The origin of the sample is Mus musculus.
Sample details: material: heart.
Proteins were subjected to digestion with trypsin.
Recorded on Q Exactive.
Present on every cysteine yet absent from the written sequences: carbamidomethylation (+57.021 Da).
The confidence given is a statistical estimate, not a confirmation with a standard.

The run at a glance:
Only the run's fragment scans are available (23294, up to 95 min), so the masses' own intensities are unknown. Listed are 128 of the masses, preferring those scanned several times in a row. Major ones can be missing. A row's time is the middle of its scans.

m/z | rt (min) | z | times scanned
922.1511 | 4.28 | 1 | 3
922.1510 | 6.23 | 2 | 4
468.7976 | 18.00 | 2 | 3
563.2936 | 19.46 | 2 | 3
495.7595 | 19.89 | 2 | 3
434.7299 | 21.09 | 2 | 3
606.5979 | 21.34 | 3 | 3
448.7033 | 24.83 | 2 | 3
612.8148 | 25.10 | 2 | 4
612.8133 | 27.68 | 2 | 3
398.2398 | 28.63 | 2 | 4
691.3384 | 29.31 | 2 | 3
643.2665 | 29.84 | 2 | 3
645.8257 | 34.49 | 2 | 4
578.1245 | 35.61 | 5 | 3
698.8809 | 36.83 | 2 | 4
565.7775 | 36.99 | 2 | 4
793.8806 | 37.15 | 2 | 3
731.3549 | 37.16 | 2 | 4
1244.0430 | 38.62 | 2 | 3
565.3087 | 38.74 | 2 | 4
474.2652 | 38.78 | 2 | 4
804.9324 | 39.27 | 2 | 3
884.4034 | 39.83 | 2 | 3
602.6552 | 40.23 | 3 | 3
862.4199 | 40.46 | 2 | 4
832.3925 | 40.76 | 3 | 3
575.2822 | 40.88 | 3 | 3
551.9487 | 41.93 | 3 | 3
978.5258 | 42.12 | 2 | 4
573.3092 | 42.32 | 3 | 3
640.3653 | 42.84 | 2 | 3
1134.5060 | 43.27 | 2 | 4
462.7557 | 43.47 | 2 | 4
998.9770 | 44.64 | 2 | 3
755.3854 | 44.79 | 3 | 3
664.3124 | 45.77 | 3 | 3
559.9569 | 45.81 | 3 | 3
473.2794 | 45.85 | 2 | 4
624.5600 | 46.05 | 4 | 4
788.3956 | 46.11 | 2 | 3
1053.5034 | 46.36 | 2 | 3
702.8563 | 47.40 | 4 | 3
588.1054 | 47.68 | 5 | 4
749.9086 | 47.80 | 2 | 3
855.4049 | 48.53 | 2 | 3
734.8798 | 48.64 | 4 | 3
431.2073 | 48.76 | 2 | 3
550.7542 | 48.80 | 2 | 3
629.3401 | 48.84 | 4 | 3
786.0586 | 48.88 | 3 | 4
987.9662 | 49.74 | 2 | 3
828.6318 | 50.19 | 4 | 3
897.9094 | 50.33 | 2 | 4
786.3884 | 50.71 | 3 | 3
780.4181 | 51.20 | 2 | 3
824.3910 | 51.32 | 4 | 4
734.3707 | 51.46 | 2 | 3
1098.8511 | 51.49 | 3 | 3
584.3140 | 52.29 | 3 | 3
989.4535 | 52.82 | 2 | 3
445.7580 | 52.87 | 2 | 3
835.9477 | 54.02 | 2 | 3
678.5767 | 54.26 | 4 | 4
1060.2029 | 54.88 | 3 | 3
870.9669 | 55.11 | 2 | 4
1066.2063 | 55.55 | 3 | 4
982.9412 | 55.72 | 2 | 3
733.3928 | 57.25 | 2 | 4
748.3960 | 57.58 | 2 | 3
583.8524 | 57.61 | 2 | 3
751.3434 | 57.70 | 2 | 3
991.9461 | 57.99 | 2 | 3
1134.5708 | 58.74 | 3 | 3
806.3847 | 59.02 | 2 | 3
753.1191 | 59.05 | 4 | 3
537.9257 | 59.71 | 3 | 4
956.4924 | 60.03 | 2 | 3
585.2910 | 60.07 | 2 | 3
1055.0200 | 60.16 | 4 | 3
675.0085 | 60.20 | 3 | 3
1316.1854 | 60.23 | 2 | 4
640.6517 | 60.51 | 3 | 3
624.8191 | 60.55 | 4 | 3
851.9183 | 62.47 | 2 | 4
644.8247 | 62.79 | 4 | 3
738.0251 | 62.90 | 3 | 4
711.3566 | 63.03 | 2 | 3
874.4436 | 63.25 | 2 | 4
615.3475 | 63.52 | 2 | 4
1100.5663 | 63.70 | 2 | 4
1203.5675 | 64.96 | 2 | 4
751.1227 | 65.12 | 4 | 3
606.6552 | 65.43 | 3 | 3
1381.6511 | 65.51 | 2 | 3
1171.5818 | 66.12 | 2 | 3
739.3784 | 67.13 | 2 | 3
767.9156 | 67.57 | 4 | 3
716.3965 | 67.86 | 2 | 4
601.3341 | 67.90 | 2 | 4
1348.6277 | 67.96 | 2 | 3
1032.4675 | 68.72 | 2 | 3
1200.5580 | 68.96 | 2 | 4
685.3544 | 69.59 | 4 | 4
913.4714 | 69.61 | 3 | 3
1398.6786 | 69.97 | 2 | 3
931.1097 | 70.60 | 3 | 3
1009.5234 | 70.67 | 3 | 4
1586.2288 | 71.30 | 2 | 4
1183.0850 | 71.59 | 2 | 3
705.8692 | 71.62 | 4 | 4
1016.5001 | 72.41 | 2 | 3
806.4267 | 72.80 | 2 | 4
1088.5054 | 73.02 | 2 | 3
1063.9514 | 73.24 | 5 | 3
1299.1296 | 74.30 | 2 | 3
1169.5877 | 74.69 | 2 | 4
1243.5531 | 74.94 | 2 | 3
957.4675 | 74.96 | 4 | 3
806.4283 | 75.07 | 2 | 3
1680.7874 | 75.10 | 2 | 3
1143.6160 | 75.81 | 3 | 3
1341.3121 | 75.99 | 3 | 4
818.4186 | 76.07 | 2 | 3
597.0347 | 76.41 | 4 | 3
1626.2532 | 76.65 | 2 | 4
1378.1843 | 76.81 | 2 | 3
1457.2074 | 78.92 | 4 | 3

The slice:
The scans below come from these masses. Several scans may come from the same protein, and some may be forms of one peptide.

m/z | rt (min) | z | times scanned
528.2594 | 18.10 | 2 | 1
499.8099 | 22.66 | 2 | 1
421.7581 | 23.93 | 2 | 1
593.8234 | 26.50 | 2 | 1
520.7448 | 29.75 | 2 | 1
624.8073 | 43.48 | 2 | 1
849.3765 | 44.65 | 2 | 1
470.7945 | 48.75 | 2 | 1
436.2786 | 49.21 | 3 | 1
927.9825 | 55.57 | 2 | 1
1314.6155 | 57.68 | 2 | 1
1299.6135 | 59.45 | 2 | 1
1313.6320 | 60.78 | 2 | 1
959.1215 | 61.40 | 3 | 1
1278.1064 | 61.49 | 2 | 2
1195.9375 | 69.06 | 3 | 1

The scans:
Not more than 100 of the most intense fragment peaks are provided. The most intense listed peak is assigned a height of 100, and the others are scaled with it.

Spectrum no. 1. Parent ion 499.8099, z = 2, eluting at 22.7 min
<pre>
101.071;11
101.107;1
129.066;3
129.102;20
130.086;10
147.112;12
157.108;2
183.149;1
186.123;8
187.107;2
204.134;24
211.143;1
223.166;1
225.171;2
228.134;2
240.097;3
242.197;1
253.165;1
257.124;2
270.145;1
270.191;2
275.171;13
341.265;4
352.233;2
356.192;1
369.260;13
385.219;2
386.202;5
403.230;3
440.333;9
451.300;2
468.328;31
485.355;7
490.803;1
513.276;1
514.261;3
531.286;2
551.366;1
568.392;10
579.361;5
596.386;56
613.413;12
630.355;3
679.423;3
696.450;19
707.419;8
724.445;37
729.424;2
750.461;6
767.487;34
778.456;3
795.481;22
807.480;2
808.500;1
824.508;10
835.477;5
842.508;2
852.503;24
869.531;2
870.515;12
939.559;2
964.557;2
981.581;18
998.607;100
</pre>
Peptide matches:
* RLVVQQAGK, almost certain
From: Obscurin (Obscn, A2AAJ9)
Annotation: 998.607 (precursor), 596.386 (b5), 724.445 (b6), 767.487 (a7), 468.328 (b4), 204.134 (y2), 852.503 (b8), 795.481 (b7), 129.102 (y1-H2O), 696.450 (a6), 369.260 (b3), 275.171 (y3), 147.112 (y1), 101.071 (immonium Q), 130.086 (y1-NH3), 568.392 (a5), 824.508 (a8), 440.333 (a4), 707.419 (b6-NH3), 186.123 (y2-H2O), 835.477 (b8-NH3), 386.202 (y4-NH3), 579.361 (b5-NH3), 341.265 (a3), 778.456 (b7-NH3), 129.066 (internal-AG), 514.261 (y5-NH3), 403.230 (y4), 630.355 (y6), 729.424 (y7), 187.107 (y2-NH3), 257.124 (internal-QQ), 842.508 (y8), 228.134 (internal-VQ), 451.300 (b4-NH3), 385.219 (y4-H2O), 531.286 (y5), 270.191 (b2), 352.233 (b3-NH3), 253.165 (b2-NH3), 490.803 (precursor-H2O++), 101.107 (immonium K), 356.192 (internal-VQQ), 242.197 (a2)

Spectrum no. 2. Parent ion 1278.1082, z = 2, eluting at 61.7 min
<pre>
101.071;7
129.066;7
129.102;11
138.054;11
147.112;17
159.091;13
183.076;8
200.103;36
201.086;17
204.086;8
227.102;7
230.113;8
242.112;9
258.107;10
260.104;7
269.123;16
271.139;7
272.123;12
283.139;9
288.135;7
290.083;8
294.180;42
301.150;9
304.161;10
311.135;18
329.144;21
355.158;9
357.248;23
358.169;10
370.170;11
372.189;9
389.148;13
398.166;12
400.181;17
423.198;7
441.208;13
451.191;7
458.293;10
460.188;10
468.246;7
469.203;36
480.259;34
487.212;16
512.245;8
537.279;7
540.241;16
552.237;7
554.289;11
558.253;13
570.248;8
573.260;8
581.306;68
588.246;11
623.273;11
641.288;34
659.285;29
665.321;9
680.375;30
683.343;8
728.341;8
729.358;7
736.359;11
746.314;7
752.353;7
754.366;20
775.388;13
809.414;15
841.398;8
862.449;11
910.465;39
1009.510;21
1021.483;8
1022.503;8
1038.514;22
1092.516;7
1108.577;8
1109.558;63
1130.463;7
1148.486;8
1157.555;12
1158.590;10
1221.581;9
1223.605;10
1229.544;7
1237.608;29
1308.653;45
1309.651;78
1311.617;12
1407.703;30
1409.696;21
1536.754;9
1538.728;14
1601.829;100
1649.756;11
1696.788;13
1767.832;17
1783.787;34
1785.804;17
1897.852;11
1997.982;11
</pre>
Peptide matches:
* AEAGASATLSCEVAQAQTEVTWFK, almost certain
From: Obscurin (Obscn, A2AAJ9)
Annotation: 581.306 (y4), 1109.558 (y9), 1308.653 (y11), 294.180 (y2), 910.465 (y7), 200.103 (internal-AQ), 469.203 (b6-H2O), 641.288 (b8-H2O), 480.259 (y3), 680.375 (y5), 1407.703 (y12), 1237.608 (y10), 1038.514 (y8), 329.144 (b4), 754.366 (b9-H2O), 311.135 (b4-H2O), 147.112 (y1), 400.181 (b5), 201.086 (b2), 540.241 (b7-H2O), 487.212 (b6), 809.414 (y6), 1696.788 (y14), 159.091 (immonium W), 389.148 (internal-CEV), 558.253 (b7), 272.123 (b3), 129.102 (y1-H2O), 460.188 (internal-CEVA), 258.107 (internal-EAG), 1536.754 (y13), 372.189 (a5), 301.150 (a4), 841.398 (b10-H2O), 1021.483 (y8-NH3), 1148.486 (b12), 230.113 (internal-QT), 183.076 (b2-H2O), 1229.544 (b13-H2O), 1130.463 (b12-H2O), 129.066 (internal-AG), 101.071 (immonium Q), 288.135 (internal-TW), 271.139 (internal-AQA)

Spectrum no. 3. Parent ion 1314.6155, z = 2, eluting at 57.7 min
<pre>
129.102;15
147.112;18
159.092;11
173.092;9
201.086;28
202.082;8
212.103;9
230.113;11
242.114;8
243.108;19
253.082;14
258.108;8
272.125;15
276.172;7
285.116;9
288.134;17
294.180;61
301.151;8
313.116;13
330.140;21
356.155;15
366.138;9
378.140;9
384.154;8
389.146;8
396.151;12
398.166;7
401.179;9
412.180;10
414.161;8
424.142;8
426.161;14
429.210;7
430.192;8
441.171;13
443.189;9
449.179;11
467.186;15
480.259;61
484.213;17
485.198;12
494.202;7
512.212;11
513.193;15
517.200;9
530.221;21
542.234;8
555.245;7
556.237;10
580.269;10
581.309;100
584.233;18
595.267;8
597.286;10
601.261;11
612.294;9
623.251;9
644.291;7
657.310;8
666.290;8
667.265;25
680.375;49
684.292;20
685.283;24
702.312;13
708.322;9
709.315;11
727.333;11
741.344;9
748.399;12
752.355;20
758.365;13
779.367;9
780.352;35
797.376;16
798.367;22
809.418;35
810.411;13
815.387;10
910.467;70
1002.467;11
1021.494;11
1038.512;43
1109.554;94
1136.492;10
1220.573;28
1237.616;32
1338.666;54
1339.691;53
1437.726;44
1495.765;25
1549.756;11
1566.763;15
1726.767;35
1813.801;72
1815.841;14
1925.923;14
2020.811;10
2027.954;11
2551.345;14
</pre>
Peptide matches:
* AEAGNSATLSCEVTQAQTEVTWFK, almost certain
From: Obscurin (Obscn, A2AAJ9)
Annotation: 581.309 (y4), 1109.554 (y9), 910.467 (y7), 294.180 (y2), 480.259 (y3), 1338.666 (y11), 680.375 (y5), 1437.726 (y12), 1038.512 (y8), 809.418 (y6), 1237.616 (y10), 1220.573 (y10-NH3), 201.086 (b2), 685.283 (b8-NH3), 798.367 (b9-NH3), 330.140 (internal-AGNS), 530.221 (b6), 684.292 (b8-H2O), 243.108 (internal-AGN), 584.233 (b7-NH3), 147.112 (y1), 288.134 (internal-TW), 797.376 (b9-H2O), 129.102 (y1-H2O), 1566.763 (y13), 513.193 (b6-NH3), 272.125 (b3), 426.161 (b5-NH3), 702.312 (b8), 1549.756 (y13-NH3), 1021.494 (y8-NH3), 2027.954 (y17), 230.113 (internal-TQ), 512.212 (b6-H2O), 601.261 (b7), 159.092 (immonium W), 815.387 (b9), 212.103 (internal-TQ-H2O), 443.189 (b5), 173.092 (a2), 202.082 (internal-NS), 389.146 (internal-CEV), 301.151 (internal-TQA), 430.192 (internal-AQTE), 258.108 (internal-EAG), 276.172 (y2-H2O), 429.210 (internal-TQAQ)

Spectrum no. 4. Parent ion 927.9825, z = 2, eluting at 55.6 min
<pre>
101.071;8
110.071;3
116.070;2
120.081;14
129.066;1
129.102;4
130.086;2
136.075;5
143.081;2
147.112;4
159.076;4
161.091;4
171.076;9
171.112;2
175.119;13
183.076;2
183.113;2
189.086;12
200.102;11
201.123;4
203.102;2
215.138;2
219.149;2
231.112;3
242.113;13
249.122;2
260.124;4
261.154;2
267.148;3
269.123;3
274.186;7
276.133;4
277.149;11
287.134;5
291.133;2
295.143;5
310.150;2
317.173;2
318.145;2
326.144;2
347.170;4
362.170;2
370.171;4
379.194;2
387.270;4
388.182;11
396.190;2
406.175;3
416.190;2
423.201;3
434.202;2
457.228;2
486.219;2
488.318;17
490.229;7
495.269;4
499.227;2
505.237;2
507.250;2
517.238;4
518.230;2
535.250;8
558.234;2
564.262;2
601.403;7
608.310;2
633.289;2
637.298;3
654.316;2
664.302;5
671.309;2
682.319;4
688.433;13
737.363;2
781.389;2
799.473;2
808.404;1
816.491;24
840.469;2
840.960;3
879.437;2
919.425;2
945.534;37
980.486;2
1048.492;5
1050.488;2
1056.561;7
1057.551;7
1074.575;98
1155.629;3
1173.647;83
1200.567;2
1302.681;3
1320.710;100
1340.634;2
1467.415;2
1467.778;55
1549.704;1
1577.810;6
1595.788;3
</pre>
Peptide matches:
* TSAQFFVEEQSITIVR, almost certain
From: Obscurin (Obscn, A2AAJ9)
Annotation: 1320.710 (y11), 1074.575 (y9), 1173.647 (y10), 1467.778 (y12), 945.534 (y8), 816.491 (y7), 488.318 (y4), 120.081 (immonium F), 175.119 (y1), 242.113 (b3-H2O), 688.433 (y6), 189.086 (b2), 200.102 (internal-AQ), 388.182 (b4), 171.076 (b2-H2O), 101.071 (immonium Q), 535.250 (b5), 601.403 (y5), 1057.551 (y9-NH3), 1056.561 (y9-H2O), 274.186 (y2), 664.302 (b6-H2O), 287.134 (internal-SAQ), 295.143 (internal-FF), 387.270 (y3), 161.091 (a2), 201.123 (internal-SI), 276.133 (internal-QF), 682.319 (b6), 347.170 (internal-AQF), 260.124 (b3), 517.238 (b5-H2O), 370.171 (b4-H2O), 159.076 (internal-SA), 267.148 (internal-FF-CO), 423.201 (internal-QFF), 1155.629 (y10-H2O), 269.123 (internal-SAQ-H2O), 434.202 (internal-SAQF), 781.389 (b7), 215.138 (internal-IT), 183.113 (internal-SI-H2O), 799.473 (y7-NH3), 486.219 (internal-VEEQ)

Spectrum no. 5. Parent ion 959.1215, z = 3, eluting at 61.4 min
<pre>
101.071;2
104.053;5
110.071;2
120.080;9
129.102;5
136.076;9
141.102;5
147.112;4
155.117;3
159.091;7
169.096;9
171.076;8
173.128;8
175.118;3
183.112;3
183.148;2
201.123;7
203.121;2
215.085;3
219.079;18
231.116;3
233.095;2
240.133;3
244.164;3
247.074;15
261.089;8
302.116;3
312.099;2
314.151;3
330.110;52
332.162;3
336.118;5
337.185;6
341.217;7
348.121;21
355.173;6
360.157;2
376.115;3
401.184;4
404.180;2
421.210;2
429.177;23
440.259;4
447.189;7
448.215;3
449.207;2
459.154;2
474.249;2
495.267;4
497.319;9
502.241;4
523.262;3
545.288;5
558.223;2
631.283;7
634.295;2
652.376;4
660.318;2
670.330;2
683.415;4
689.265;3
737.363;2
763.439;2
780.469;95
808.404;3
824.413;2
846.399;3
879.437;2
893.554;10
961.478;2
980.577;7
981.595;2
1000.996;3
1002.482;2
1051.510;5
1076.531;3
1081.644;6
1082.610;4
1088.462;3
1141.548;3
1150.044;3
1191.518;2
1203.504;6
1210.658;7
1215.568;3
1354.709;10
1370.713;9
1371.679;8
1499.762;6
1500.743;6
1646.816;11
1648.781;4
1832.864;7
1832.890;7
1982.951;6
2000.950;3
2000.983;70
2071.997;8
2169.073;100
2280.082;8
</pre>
Peptide matches:
* DMTVMEPAPAWFECETSIPSVRPPK, almost certain
From: Obscurin (Obscn, A2AAJ9)
Annotation: 2169.073 (y19), 780.469 (y7), 2000.983 (y17), 330.110 (b3-H2O), 429.177 (b4-H2O), 348.121 (b3), 219.079 (a2), 247.074 (b2), 1646.816 (y14), 893.554 (y8), 169.096 (internal-PA), 1370.713 (y12), 120.080 (immonium F), 497.319 (y4), 261.089 (internal-ME), 173.128 (internal-TV-CO), 980.577 (y9), 447.189 (b4), 201.123 (internal-TV), 1832.890 (y15), 341.217 (y3), 631.283 (internal-PAWFE), 159.091 (immonium W), 355.173 (internal-PAW), 337.185 (internal-PAPA), 141.102 (internal-PA-CO), 129.102 (y1-H2O), 104.053 (immonium M), 440.259 (internal-PSVR), 147.112 (y1), 683.415 (y6), 502.241 (internal-PAWF), 689.265 (b6-H2O), 523.262 (internal-PAPAW), 1000.996 (y17++), 314.151 (internal-MTV-H2O), 332.162 (internal-MTV), 231.116 (internal-VM), 244.164 (y2), 183.112 (internal-TV-H2O), 240.133 (internal-APA), 1076.531 (y19-NH3++), 215.085 (internal-MT-H2O), 203.121 (internal-VM-CO), 763.439 (y7-NH3), 670.330 (internal-PAPAWF), 233.095 (internal-MT), 360.157 (internal-VME)

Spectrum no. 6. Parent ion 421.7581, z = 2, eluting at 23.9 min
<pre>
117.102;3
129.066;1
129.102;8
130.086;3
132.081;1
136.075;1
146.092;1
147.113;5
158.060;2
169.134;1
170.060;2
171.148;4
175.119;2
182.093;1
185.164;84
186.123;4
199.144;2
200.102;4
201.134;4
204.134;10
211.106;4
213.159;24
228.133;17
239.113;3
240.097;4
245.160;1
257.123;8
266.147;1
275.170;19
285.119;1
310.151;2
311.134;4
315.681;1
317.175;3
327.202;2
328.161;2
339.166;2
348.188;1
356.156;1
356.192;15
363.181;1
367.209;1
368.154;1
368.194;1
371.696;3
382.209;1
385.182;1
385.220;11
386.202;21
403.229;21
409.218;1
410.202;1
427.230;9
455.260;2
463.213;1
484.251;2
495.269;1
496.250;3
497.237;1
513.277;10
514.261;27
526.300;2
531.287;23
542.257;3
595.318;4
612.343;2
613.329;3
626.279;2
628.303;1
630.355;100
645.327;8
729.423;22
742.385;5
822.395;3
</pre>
Compared with scan 1, this peptide measures about 156.10 Da lighter. The peaks in common include scan 1's y1, y2, y3, y4, y5, y6 and y7. Shifted by that mass: that scan's b3 to 213.159 (b2 here).
Peptide matches:
* LVVQQAGK, almost certain
From: Obscurin (Obscn, A2AAJ9)
Annotation: 630.355 (y6), 185.164 (a2), 514.261 (y5-NH3), 213.159 (b2), 531.287 (y5), 729.423 (y7), 403.229 (y4), 386.202 (y4-NH3), 275.170 (y3), 228.133 (internal-VQ), 356.192 (internal-VQQ), 385.220 (y4-H2O), 204.134 (y2), 427.230 (internal-VQQA), 129.102 (y1-H2O), 257.123 (internal-QQ), 147.113 (y1), 200.102 (internal-QA), 171.148 (internal-VV-CO), 186.123 (y2-H2O), 613.329 (y6-NH3), 130.086 (y1-NH3), 328.161 (internal-QQA), 327.202 (internal-VVQ), 199.144 (internal-VV), 455.260 (internal-VVQQ), 315.681 (y6++), 129.066 (internal-AG), 385.182 (internal-QQAG), 266.147 (y5++)

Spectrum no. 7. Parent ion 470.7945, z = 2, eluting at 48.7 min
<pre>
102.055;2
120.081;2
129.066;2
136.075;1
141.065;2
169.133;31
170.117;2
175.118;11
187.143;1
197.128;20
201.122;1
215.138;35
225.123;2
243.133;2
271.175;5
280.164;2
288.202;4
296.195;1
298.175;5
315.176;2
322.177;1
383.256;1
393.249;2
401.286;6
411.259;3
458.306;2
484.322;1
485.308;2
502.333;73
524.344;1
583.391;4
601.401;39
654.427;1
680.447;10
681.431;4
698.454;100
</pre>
Peptide matches:
* ELPVTLLR, almost certain
From: Obscurin (Obscn, A2AAJ9)
Annotation: 698.454 (y6), 502.333 (y4), 601.401 (y5), 215.138 (a2), 169.133 (internal-PV-CO), 197.128 (internal-PV), 175.118 (y1), 680.447 (y6-H2O), 401.286 (y3), 298.175 (internal-PVT), 271.175 (y2-NH3), 583.391 (y5-H2O), 681.431 (y6-NH3), 288.202 (y2), 411.259 (internal-LPVT), 280.164 (internal-PVT-H2O), 243.133 (b2), 102.055 (a1), 485.308 (y4-NH3), 225.123 (b2-H2O), 322.177 (b3-H2O), 201.122 (internal-VT), 524.344 (internal-PVTLL), 484.322 (y4-H2O)

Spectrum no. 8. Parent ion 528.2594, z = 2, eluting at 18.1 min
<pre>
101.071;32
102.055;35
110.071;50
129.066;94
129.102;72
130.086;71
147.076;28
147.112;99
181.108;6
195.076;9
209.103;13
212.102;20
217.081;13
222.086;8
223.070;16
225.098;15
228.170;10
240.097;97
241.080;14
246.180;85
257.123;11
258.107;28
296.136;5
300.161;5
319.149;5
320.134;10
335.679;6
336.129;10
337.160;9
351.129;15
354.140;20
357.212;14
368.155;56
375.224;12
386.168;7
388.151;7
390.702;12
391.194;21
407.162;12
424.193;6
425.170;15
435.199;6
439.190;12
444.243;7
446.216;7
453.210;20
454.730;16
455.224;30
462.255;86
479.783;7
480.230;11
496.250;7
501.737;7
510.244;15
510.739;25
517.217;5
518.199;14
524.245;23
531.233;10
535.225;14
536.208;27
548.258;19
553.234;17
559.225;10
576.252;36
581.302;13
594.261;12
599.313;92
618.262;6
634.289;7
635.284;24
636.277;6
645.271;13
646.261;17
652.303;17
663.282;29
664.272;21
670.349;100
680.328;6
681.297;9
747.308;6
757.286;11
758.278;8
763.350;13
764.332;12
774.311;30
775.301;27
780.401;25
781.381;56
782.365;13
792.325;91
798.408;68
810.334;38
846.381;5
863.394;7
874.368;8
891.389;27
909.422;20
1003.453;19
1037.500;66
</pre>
Peptide matches:
* EQQAHSEVK, almost certain
From: Obscurin (Obscn, A2AAJ9)
Annotation: 670.349 (y6), 147.112 (y1), 240.097 (b2-H2O), 599.313 (y5), 792.325 (b7-H2O), 462.255 (y4), 246.180 (y2), 129.102 (y1-H2O), 130.086 (y1-NH3), 798.408 (y7), 781.381 (y7-NH3), 368.155 (b3-H2O), 110.071 (immonium H), 810.334 (b7), 576.252 (b5-H2O), 102.055 (a1), 101.071 (immonium Q), 455.224 (y8-NH3++), 663.282 (b6-H2O), 258.107 (b2), 891.389 (b8-H2O), 780.401 (y7-H2O), 391.194 (y7-NH3++), 664.272 (b6-NH3), 354.140 (internal-HSE), 453.210 (internal-HSEV), 454.730 (y8-H2O++), 225.098 (internal-HS), 357.212 (y3-H2O), 241.080 (b2-NH3), 209.103 (internal-AH), 581.302 (y5-H2O), 217.081 (internal-SE), 439.190 (b4-H2O), 594.261 (b5), 375.224 (y3), 390.702 (y7-H2O++), 257.123 (internal-QQ), 228.170 (y2-H2O), 336.129 (internal-HSE-H2O), 337.160 (internal-QAH), 681.297 (b6), 386.168 (b3), 444.243 (y4-H2O), 335.679 (y6++), 181.108 (internal-AH-CO), 424.193 (internal-QAHS), 296.136 (internal-AHS), 300.161 (y5++)

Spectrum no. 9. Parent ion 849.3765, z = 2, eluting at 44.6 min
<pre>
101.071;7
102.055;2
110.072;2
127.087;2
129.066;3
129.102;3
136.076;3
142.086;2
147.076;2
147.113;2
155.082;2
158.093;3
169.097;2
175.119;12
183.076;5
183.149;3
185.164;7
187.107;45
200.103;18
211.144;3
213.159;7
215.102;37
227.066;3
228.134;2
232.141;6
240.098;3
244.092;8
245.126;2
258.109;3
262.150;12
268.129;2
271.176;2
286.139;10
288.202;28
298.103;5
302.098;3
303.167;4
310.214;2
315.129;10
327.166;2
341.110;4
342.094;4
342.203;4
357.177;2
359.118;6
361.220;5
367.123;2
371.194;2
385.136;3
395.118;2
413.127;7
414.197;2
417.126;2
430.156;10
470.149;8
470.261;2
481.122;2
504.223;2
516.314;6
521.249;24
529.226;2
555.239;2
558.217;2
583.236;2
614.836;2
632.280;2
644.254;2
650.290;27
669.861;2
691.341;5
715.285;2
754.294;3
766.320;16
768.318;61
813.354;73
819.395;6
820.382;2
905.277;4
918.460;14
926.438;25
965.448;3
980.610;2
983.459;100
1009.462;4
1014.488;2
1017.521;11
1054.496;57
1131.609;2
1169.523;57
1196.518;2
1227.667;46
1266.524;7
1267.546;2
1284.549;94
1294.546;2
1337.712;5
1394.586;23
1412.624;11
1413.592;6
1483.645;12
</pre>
Peptide matches:
* DVAQDDAGLYECVSR, almost certain
From: Obscurin (Obscn, A2AAJ9)
Annotation: 983.459 (y8), 1284.549 (y11), 813.354 (y6), 1054.496 (y9), 1169.523 (y10), 187.107 (a2), 215.102 (b2), 650.290 (y5), 926.438 (y7), 521.249 (y4), 1394.586 (y12-H2O), 200.103 (internal-AQ), 175.119 (y1), 1483.645 (y13), 262.150 (y2), 286.139 (b3), 315.129 (internal-AQD), 430.156 (internal-AQDD), 244.092 (internal-QD), 101.071 (immonium Q), 359.118 (internal-QDD), 361.220 (y3), 302.098 (internal-DDA), 136.076 (immonium Y), 158.093 (y1-NH3), 129.066 (internal-AG), 754.294 (b8-H2O), 965.448 (y8-H2O), 632.280 (y5-H2O), 268.129 (b3-H2O), 245.126 (y2-NH3), 504.223 (y4-NH3), 357.177 (internal-DAGL), 715.285 (b7), 529.226 (b5), 644.254 (b6), 414.197 (b4), 102.055 (immonium E)

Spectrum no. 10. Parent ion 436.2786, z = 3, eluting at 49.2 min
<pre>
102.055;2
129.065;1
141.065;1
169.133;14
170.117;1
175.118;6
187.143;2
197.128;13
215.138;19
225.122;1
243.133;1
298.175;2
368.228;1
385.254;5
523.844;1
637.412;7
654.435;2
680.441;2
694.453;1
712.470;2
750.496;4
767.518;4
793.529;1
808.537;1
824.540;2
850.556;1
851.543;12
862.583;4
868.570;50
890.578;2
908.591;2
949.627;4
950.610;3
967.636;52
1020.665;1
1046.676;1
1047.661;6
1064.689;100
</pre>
Relative to scan 7, the neutral mass is about 366.24 Da heavier. The peaks in common include scan 7's b2 and y1. Moved by the same mass: scan 7's y2 to 654.435 (y5 here), y3 to 767.518 (y6 here), y4 to 868.570 (y7 here), y5 to 967.636 (y8 here), y6 to 1064.689 (y9 here).
Peptide matches:
* ELPVTLLRPLR, almost certain
From: Obscurin (Obscn, A2AAJ9)
Annotation: 1064.689 (y9), 967.636 (y8), 868.570 (y7), 215.138 (a2), 169.133 (internal-PV-CO), 197.128 (internal-PV), 851.543 (y7-NH3), 637.412 (y5-NH3), 175.118 (y1), 1047.661 (y9-NH3), 385.254 (y3), 767.518 (y6), 750.496 (y6-NH3), 949.627 (y8-H2O), 950.610 (y8-NH3), 654.435 (y5), 298.175 (internal-PVT), 102.055 (a1), 680.441 (internal-PVTLLR), 1046.676 (y9-H2O), 243.133 (b2), 523.844 (y9-H2O++), 368.228 (y3-NH3), 225.122 (b2-H2O), 850.556 (y7-H2O)

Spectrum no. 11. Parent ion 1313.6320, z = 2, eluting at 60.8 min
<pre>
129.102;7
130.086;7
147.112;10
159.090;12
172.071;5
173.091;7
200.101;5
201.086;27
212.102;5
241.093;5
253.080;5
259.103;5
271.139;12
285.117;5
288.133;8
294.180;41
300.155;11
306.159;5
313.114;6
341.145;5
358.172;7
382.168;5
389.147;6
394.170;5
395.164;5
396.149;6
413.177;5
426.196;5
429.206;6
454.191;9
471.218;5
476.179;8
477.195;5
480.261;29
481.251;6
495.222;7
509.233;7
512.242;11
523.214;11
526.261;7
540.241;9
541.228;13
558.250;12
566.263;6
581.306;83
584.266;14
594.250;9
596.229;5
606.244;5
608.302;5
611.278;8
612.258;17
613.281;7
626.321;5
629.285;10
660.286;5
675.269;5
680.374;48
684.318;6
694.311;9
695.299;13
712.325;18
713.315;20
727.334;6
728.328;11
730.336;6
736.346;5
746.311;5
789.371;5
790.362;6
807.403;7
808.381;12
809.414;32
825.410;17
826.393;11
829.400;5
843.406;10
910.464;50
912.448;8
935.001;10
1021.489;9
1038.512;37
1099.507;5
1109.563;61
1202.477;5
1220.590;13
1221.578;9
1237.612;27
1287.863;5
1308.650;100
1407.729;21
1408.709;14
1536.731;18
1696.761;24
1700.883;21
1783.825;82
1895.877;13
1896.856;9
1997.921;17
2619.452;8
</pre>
Peptide matches:
* AEVGNSATLSCEVAQAQTEVTWFK, almost certain
From: Obscurin (Obscn, A2AAJ9)
Annotation: 1308.650 (y11), 581.306 (y4), 1783.825 (y15), 1109.563 (y9), 910.464 (y7), 680.374 (y5), 294.180 (y2), 1038.512 (y8), 809.414 (y6), 480.261 (y3), 201.086 (b2), 1237.612 (y10), 1407.729 (y12), 713.315 (b8-NH3), 712.325 (b8-H2O), 612.258 (b7-NH3), 825.410 (b9-H2O), 541.228 (b6-NH3), 1220.590 (y10-NH3), 159.090 (immonium W), 558.250 (b6), 271.139 (internal-VGN), 300.155 (b3), 826.393 (b9-NH3), 147.112 (y1), 629.285 (b7), 540.241 (b6-H2O), 1021.489 (y8-NH3), 454.191 (b5-NH3), 611.278 (b7-H2O), 912.448 (b10-H2O), 288.133 (internal-TW), 476.179 (internal-SCEV), 129.102 (y1-H2O), 173.091 (a2), 130.086 (y1-NH3), 358.172 (internal-VGNS), 429.206 (internal-QAQT), 389.147 (internal-CEV), 730.336 (b8), 471.218 (b5), 172.071 (internal-GN), 241.093 (internal-GNS-H2O), 259.103 (internal-GNS), 200.101 (internal-AQ)

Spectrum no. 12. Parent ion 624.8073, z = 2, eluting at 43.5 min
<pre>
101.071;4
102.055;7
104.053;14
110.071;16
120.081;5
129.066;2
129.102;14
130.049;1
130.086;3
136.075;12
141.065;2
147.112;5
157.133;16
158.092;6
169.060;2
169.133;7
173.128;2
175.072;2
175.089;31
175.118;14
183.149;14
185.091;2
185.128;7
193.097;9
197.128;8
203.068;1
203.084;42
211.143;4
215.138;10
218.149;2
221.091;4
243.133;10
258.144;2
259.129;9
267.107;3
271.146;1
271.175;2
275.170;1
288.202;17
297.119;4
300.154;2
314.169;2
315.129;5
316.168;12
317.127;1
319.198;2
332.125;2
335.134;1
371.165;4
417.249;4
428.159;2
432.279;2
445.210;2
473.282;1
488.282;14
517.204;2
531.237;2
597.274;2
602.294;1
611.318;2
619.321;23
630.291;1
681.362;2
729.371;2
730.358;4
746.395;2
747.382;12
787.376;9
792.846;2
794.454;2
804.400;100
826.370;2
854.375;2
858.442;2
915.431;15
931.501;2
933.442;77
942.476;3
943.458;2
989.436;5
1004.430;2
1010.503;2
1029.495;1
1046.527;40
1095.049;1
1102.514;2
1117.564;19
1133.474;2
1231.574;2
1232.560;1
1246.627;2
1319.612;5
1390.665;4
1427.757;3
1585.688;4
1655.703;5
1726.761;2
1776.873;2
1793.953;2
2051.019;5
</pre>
Peptide matches:
* MALEGQMAELR, almost certain
From: Obscurin (Obscn, A2AAJ9)
Annotation: 804.400 (y7), 933.442 (y8), 203.084 (b2), 1046.527 (y9), 175.089 (a2), 619.321 (y5), 1117.564 (y10), 288.202 (y2), 157.133 (internal-AL-CO), 915.431 (y8-H2O), 175.118 (y1), 488.282 (y4), 104.053 (immonium M), 316.168 (b3), 747.382 (y6), 215.138 (internal-LE-CO), 243.133 (internal-LE), 787.376 (y7-NH3), 185.128 (internal-AL), 102.055 (immonium E), 158.092 (y1-NH3), 315.129 (internal-EGQ), 417.249 (y3), 101.071 (immonium Q), 297.119 (internal-EGQ-H2O), 730.358 (y6-NH3), 729.371 (y6-H2O), 300.154 (internal-LEG), 445.210 (b4), 314.169 (internal-ALE), 271.175 (y2-NH3), 332.125 (internal-MAE), 1029.495 (y9-NH3), 317.127 (internal-GQM), 602.294 (y5-NH3), 630.291 (b6)

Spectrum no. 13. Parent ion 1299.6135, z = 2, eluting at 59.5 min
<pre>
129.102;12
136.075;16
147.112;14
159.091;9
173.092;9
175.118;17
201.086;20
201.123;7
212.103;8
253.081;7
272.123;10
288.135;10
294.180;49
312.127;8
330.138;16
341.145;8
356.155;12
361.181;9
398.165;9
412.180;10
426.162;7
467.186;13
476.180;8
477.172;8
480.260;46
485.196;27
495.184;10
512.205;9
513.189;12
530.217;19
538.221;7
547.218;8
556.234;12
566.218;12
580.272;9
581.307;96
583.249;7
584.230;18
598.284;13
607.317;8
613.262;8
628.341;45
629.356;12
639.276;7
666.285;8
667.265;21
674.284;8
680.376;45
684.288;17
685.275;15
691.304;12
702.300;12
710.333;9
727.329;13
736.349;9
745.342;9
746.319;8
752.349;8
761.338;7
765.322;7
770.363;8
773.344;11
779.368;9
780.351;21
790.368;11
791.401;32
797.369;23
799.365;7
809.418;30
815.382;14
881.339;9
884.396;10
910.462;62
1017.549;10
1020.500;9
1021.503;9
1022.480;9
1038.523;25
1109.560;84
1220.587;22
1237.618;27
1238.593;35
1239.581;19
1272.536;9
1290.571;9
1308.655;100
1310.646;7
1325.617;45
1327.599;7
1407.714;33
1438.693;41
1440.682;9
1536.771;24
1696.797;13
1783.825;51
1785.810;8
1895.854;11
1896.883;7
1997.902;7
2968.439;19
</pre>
Peptide matches:
* AEAGNSATLSCEVAQAQTEVTWFK, almost certain
From: Obscurin (Obscn, A2AAJ9)
Annotation: 1308.655 (y11), 581.307 (y4), 1109.560 (y9), 910.462 (y7), 1783.825 (y15), 294.180 (y2), 480.260 (y3), 680.376 (y5), 1407.714 (y12), 791.401 (y6-H2O), 809.418 (y6), 1237.618 (y10), 1038.523 (y8), 1536.771 (y13), 797.369 (b9-H2O), 1220.587 (y10-NH3), 201.086 (b2), 530.217 (b6), 584.230 (b7-NH3), 684.288 (b8-H2O), 330.138 (internal-AGNS), 685.275 (b8-NH3), 815.382 (b9), 147.112 (y1), 1696.797 (y14), 513.189 (b6-NH3), 129.102 (y1-H2O), 702.300 (b8), 272.123 (b3), 288.135 (internal-TW), 1021.503 (y8-NH3), 1290.571 (b13), 512.205 (b6-H2O), 159.091 (immonium W), 173.092 (a2), 476.180 (internal-SCEV), 426.162 (b5-NH3), 583.249 (b7-H2O), 201.123 (internal-LS)

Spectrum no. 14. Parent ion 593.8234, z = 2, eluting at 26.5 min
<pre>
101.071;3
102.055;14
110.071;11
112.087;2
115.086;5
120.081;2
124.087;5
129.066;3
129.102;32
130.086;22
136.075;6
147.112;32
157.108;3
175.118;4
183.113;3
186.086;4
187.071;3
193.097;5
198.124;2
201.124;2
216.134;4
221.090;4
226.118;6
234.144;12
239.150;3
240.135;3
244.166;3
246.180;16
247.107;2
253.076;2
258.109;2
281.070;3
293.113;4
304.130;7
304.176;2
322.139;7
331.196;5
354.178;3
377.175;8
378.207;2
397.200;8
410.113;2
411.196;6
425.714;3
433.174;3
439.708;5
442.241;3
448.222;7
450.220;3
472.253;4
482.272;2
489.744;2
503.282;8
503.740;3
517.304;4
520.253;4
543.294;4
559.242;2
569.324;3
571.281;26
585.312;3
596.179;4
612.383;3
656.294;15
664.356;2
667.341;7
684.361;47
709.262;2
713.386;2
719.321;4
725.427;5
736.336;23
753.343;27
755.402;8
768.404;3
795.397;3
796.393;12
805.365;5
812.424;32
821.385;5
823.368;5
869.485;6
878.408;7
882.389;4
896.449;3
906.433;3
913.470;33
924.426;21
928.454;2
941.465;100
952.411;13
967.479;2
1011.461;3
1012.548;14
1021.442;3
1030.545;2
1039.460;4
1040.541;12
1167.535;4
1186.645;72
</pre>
Peptide matches:
* RVLAEDAGEVK, almost certain
From: Obscurin (Obscn, A2AAJ9)
Annotation: 941.465 (b9), 1186.645 (precursor), 684.361 (b6), 913.470 (a9), 147.112 (y1), 129.102 (y1-H2O), 812.424 (b8), 130.086 (y1-NH3), 246.180 (y2), 102.055 (immonium E), 1040.541 (b10), 503.282 (y5), 755.402 (b7), 667.341 (b6-NH3), 585.312 (precursor-NH3++), 795.397 (b8-NH3), 101.071 (internal-AG-CO), 187.071 (internal-DA), 239.150 (b2-NH3), 129.066 (internal-AG), 378.207 (b7++), 258.109 (internal-AGE), 1030.545 (y10), 112.087 (immonium R-NH3)
Probably mixed in: RFPGYDSESK (2+), giving 234.144 (y2), 304.176 (b2), 450.220 (y4), 736.336 (b6), 823.368 (b7), 952.411 (b8)

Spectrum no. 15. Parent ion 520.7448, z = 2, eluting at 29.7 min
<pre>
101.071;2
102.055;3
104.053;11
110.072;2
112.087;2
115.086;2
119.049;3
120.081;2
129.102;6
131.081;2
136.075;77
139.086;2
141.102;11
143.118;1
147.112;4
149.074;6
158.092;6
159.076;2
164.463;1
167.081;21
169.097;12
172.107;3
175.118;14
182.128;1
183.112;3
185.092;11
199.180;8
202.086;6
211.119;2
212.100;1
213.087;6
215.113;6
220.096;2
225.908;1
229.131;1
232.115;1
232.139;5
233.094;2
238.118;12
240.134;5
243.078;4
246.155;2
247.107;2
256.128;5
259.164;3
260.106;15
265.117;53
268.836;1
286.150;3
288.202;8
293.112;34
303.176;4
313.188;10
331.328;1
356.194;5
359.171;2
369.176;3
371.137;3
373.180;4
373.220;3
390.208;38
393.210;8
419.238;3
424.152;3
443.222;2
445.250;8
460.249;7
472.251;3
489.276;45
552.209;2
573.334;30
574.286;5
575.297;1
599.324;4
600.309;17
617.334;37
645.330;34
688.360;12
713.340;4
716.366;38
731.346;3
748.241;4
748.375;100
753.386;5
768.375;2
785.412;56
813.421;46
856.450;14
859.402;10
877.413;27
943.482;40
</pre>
Peptide matches:
* YEMQVSAGR, almost certain
From: Obscurin (Obscn, A2AAJ9)
Annotation: 748.375 (y7), 136.075 (immonium Y), 265.117 (a2), 489.276 (y5), 390.208 (y4), 617.334 (y6), 293.112 (b2), 877.413 (y8), 600.309 (y6-NH3), 260.106 (internal-MQ), 175.118 (y1), 104.053 (immonium M), 859.402 (y8-H2O), 158.092 (y1-NH3), 215.113 (y2-NH3), 232.139 (y2), 599.324 (y6-H2O), 303.176 (y3), 373.180 (y4-NH3), 731.346 (y7-NH3), 102.055 (immonium E), 472.251 (y5-NH3), 424.152 (b3), 286.150 (y3-NH3), 359.171 (internal-MQV), 101.071 (immonium Q), 552.209 (b4), 112.087 (immonium R-NH3), 159.076 (internal-SA), 131.081 (internal-SA-CO)
Probably mixed in: LLPAAEAQAR (2+), giving 246.155 (y2), 445.250 (y4), 645.330 (y6), 716.366 (y7), 813.421 (y8)

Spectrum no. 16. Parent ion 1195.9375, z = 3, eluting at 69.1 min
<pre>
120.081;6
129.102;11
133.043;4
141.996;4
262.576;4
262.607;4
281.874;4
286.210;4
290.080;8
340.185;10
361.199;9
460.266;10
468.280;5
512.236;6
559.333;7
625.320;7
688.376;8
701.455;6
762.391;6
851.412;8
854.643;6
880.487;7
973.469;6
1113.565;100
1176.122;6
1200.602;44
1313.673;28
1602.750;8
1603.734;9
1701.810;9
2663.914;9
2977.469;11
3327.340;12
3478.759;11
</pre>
Peptide matches:
* FSKPLEPVEGELGGTVMLVCELSPEQAEVVWR, highly likely
From: Obscurin (Obscn, A2AAJ9)
Annotation: 1113.565 (y9), 1200.602 (y10), 1313.673 (y11), 460.266 (y3), 340.185 (internal-PLE), 361.199 (y2), 1701.810 (y14), 688.376 (y5), 851.412 (y14++), 1602.750 (y13), 290.080 (internal-CE), 625.320 (internal-PVEGEL), 559.333 (y4), 880.487 (b8-H2O), 973.469 (y16++), 762.391 (b15-H2O++), 512.236 (internal-PVEGE), 120.081 (immonium F), 468.280 (internal-KPLE), 133.043 (immonium C(cam))

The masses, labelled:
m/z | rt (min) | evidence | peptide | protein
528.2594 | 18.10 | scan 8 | EQQAHSEVK | Obscn
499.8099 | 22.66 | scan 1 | RLVVQQAGK | Obscn
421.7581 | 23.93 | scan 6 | LVVQQAGK | Obscn
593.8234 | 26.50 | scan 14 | RVLAEDAGEVK | Obscn
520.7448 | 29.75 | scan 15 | YEMQVSAGR | Obscn
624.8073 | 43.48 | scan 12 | MALEGQMAELR | Obscn
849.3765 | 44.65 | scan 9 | DVAQDDAGLYECVSR | Obscn
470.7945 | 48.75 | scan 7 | ELPVTLLR | Obscn
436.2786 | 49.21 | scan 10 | ELPVTLLRPLR | Obscn
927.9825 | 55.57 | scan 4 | TSAQFFVEEQSITIVR | Obscn
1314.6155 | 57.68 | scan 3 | AEAGNSATLSCEVTQAQTEVTWFK | Obscn
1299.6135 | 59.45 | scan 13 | AEAGNSATLSCEVAQAQTEVTWFK | Obscn
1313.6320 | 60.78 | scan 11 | AEVGNSATLSCEVAQAQTEVTWFK | Obscn
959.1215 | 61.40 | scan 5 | DMTVMEPAPAWFECETSIPSVRPPK | Obscn
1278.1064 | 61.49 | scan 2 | AEAGASATLSCEVAQAQTEVTWFK | Obscn
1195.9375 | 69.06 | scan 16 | FSKPLEPVEGELGGTVMLVCELSPEQAEVVWR | Obscn

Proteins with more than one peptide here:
- Scans 1, 2, 3, 4, 5, 6, 7, 8, 9, 10, 11, 12, 13, 14, 15 and 16: 16 peptides of Obscurin (Obscn, A2AAJ9). These scans cover residues 750-758, 765-779, 875-898, 919-927, 967-990, 1151-1174, 1243-1266, 1326-1334, 2244-2275, 2693-2703, 2719-2729, 2800-2815, 2819-2843 and 2948-2958 of its 8886 residues.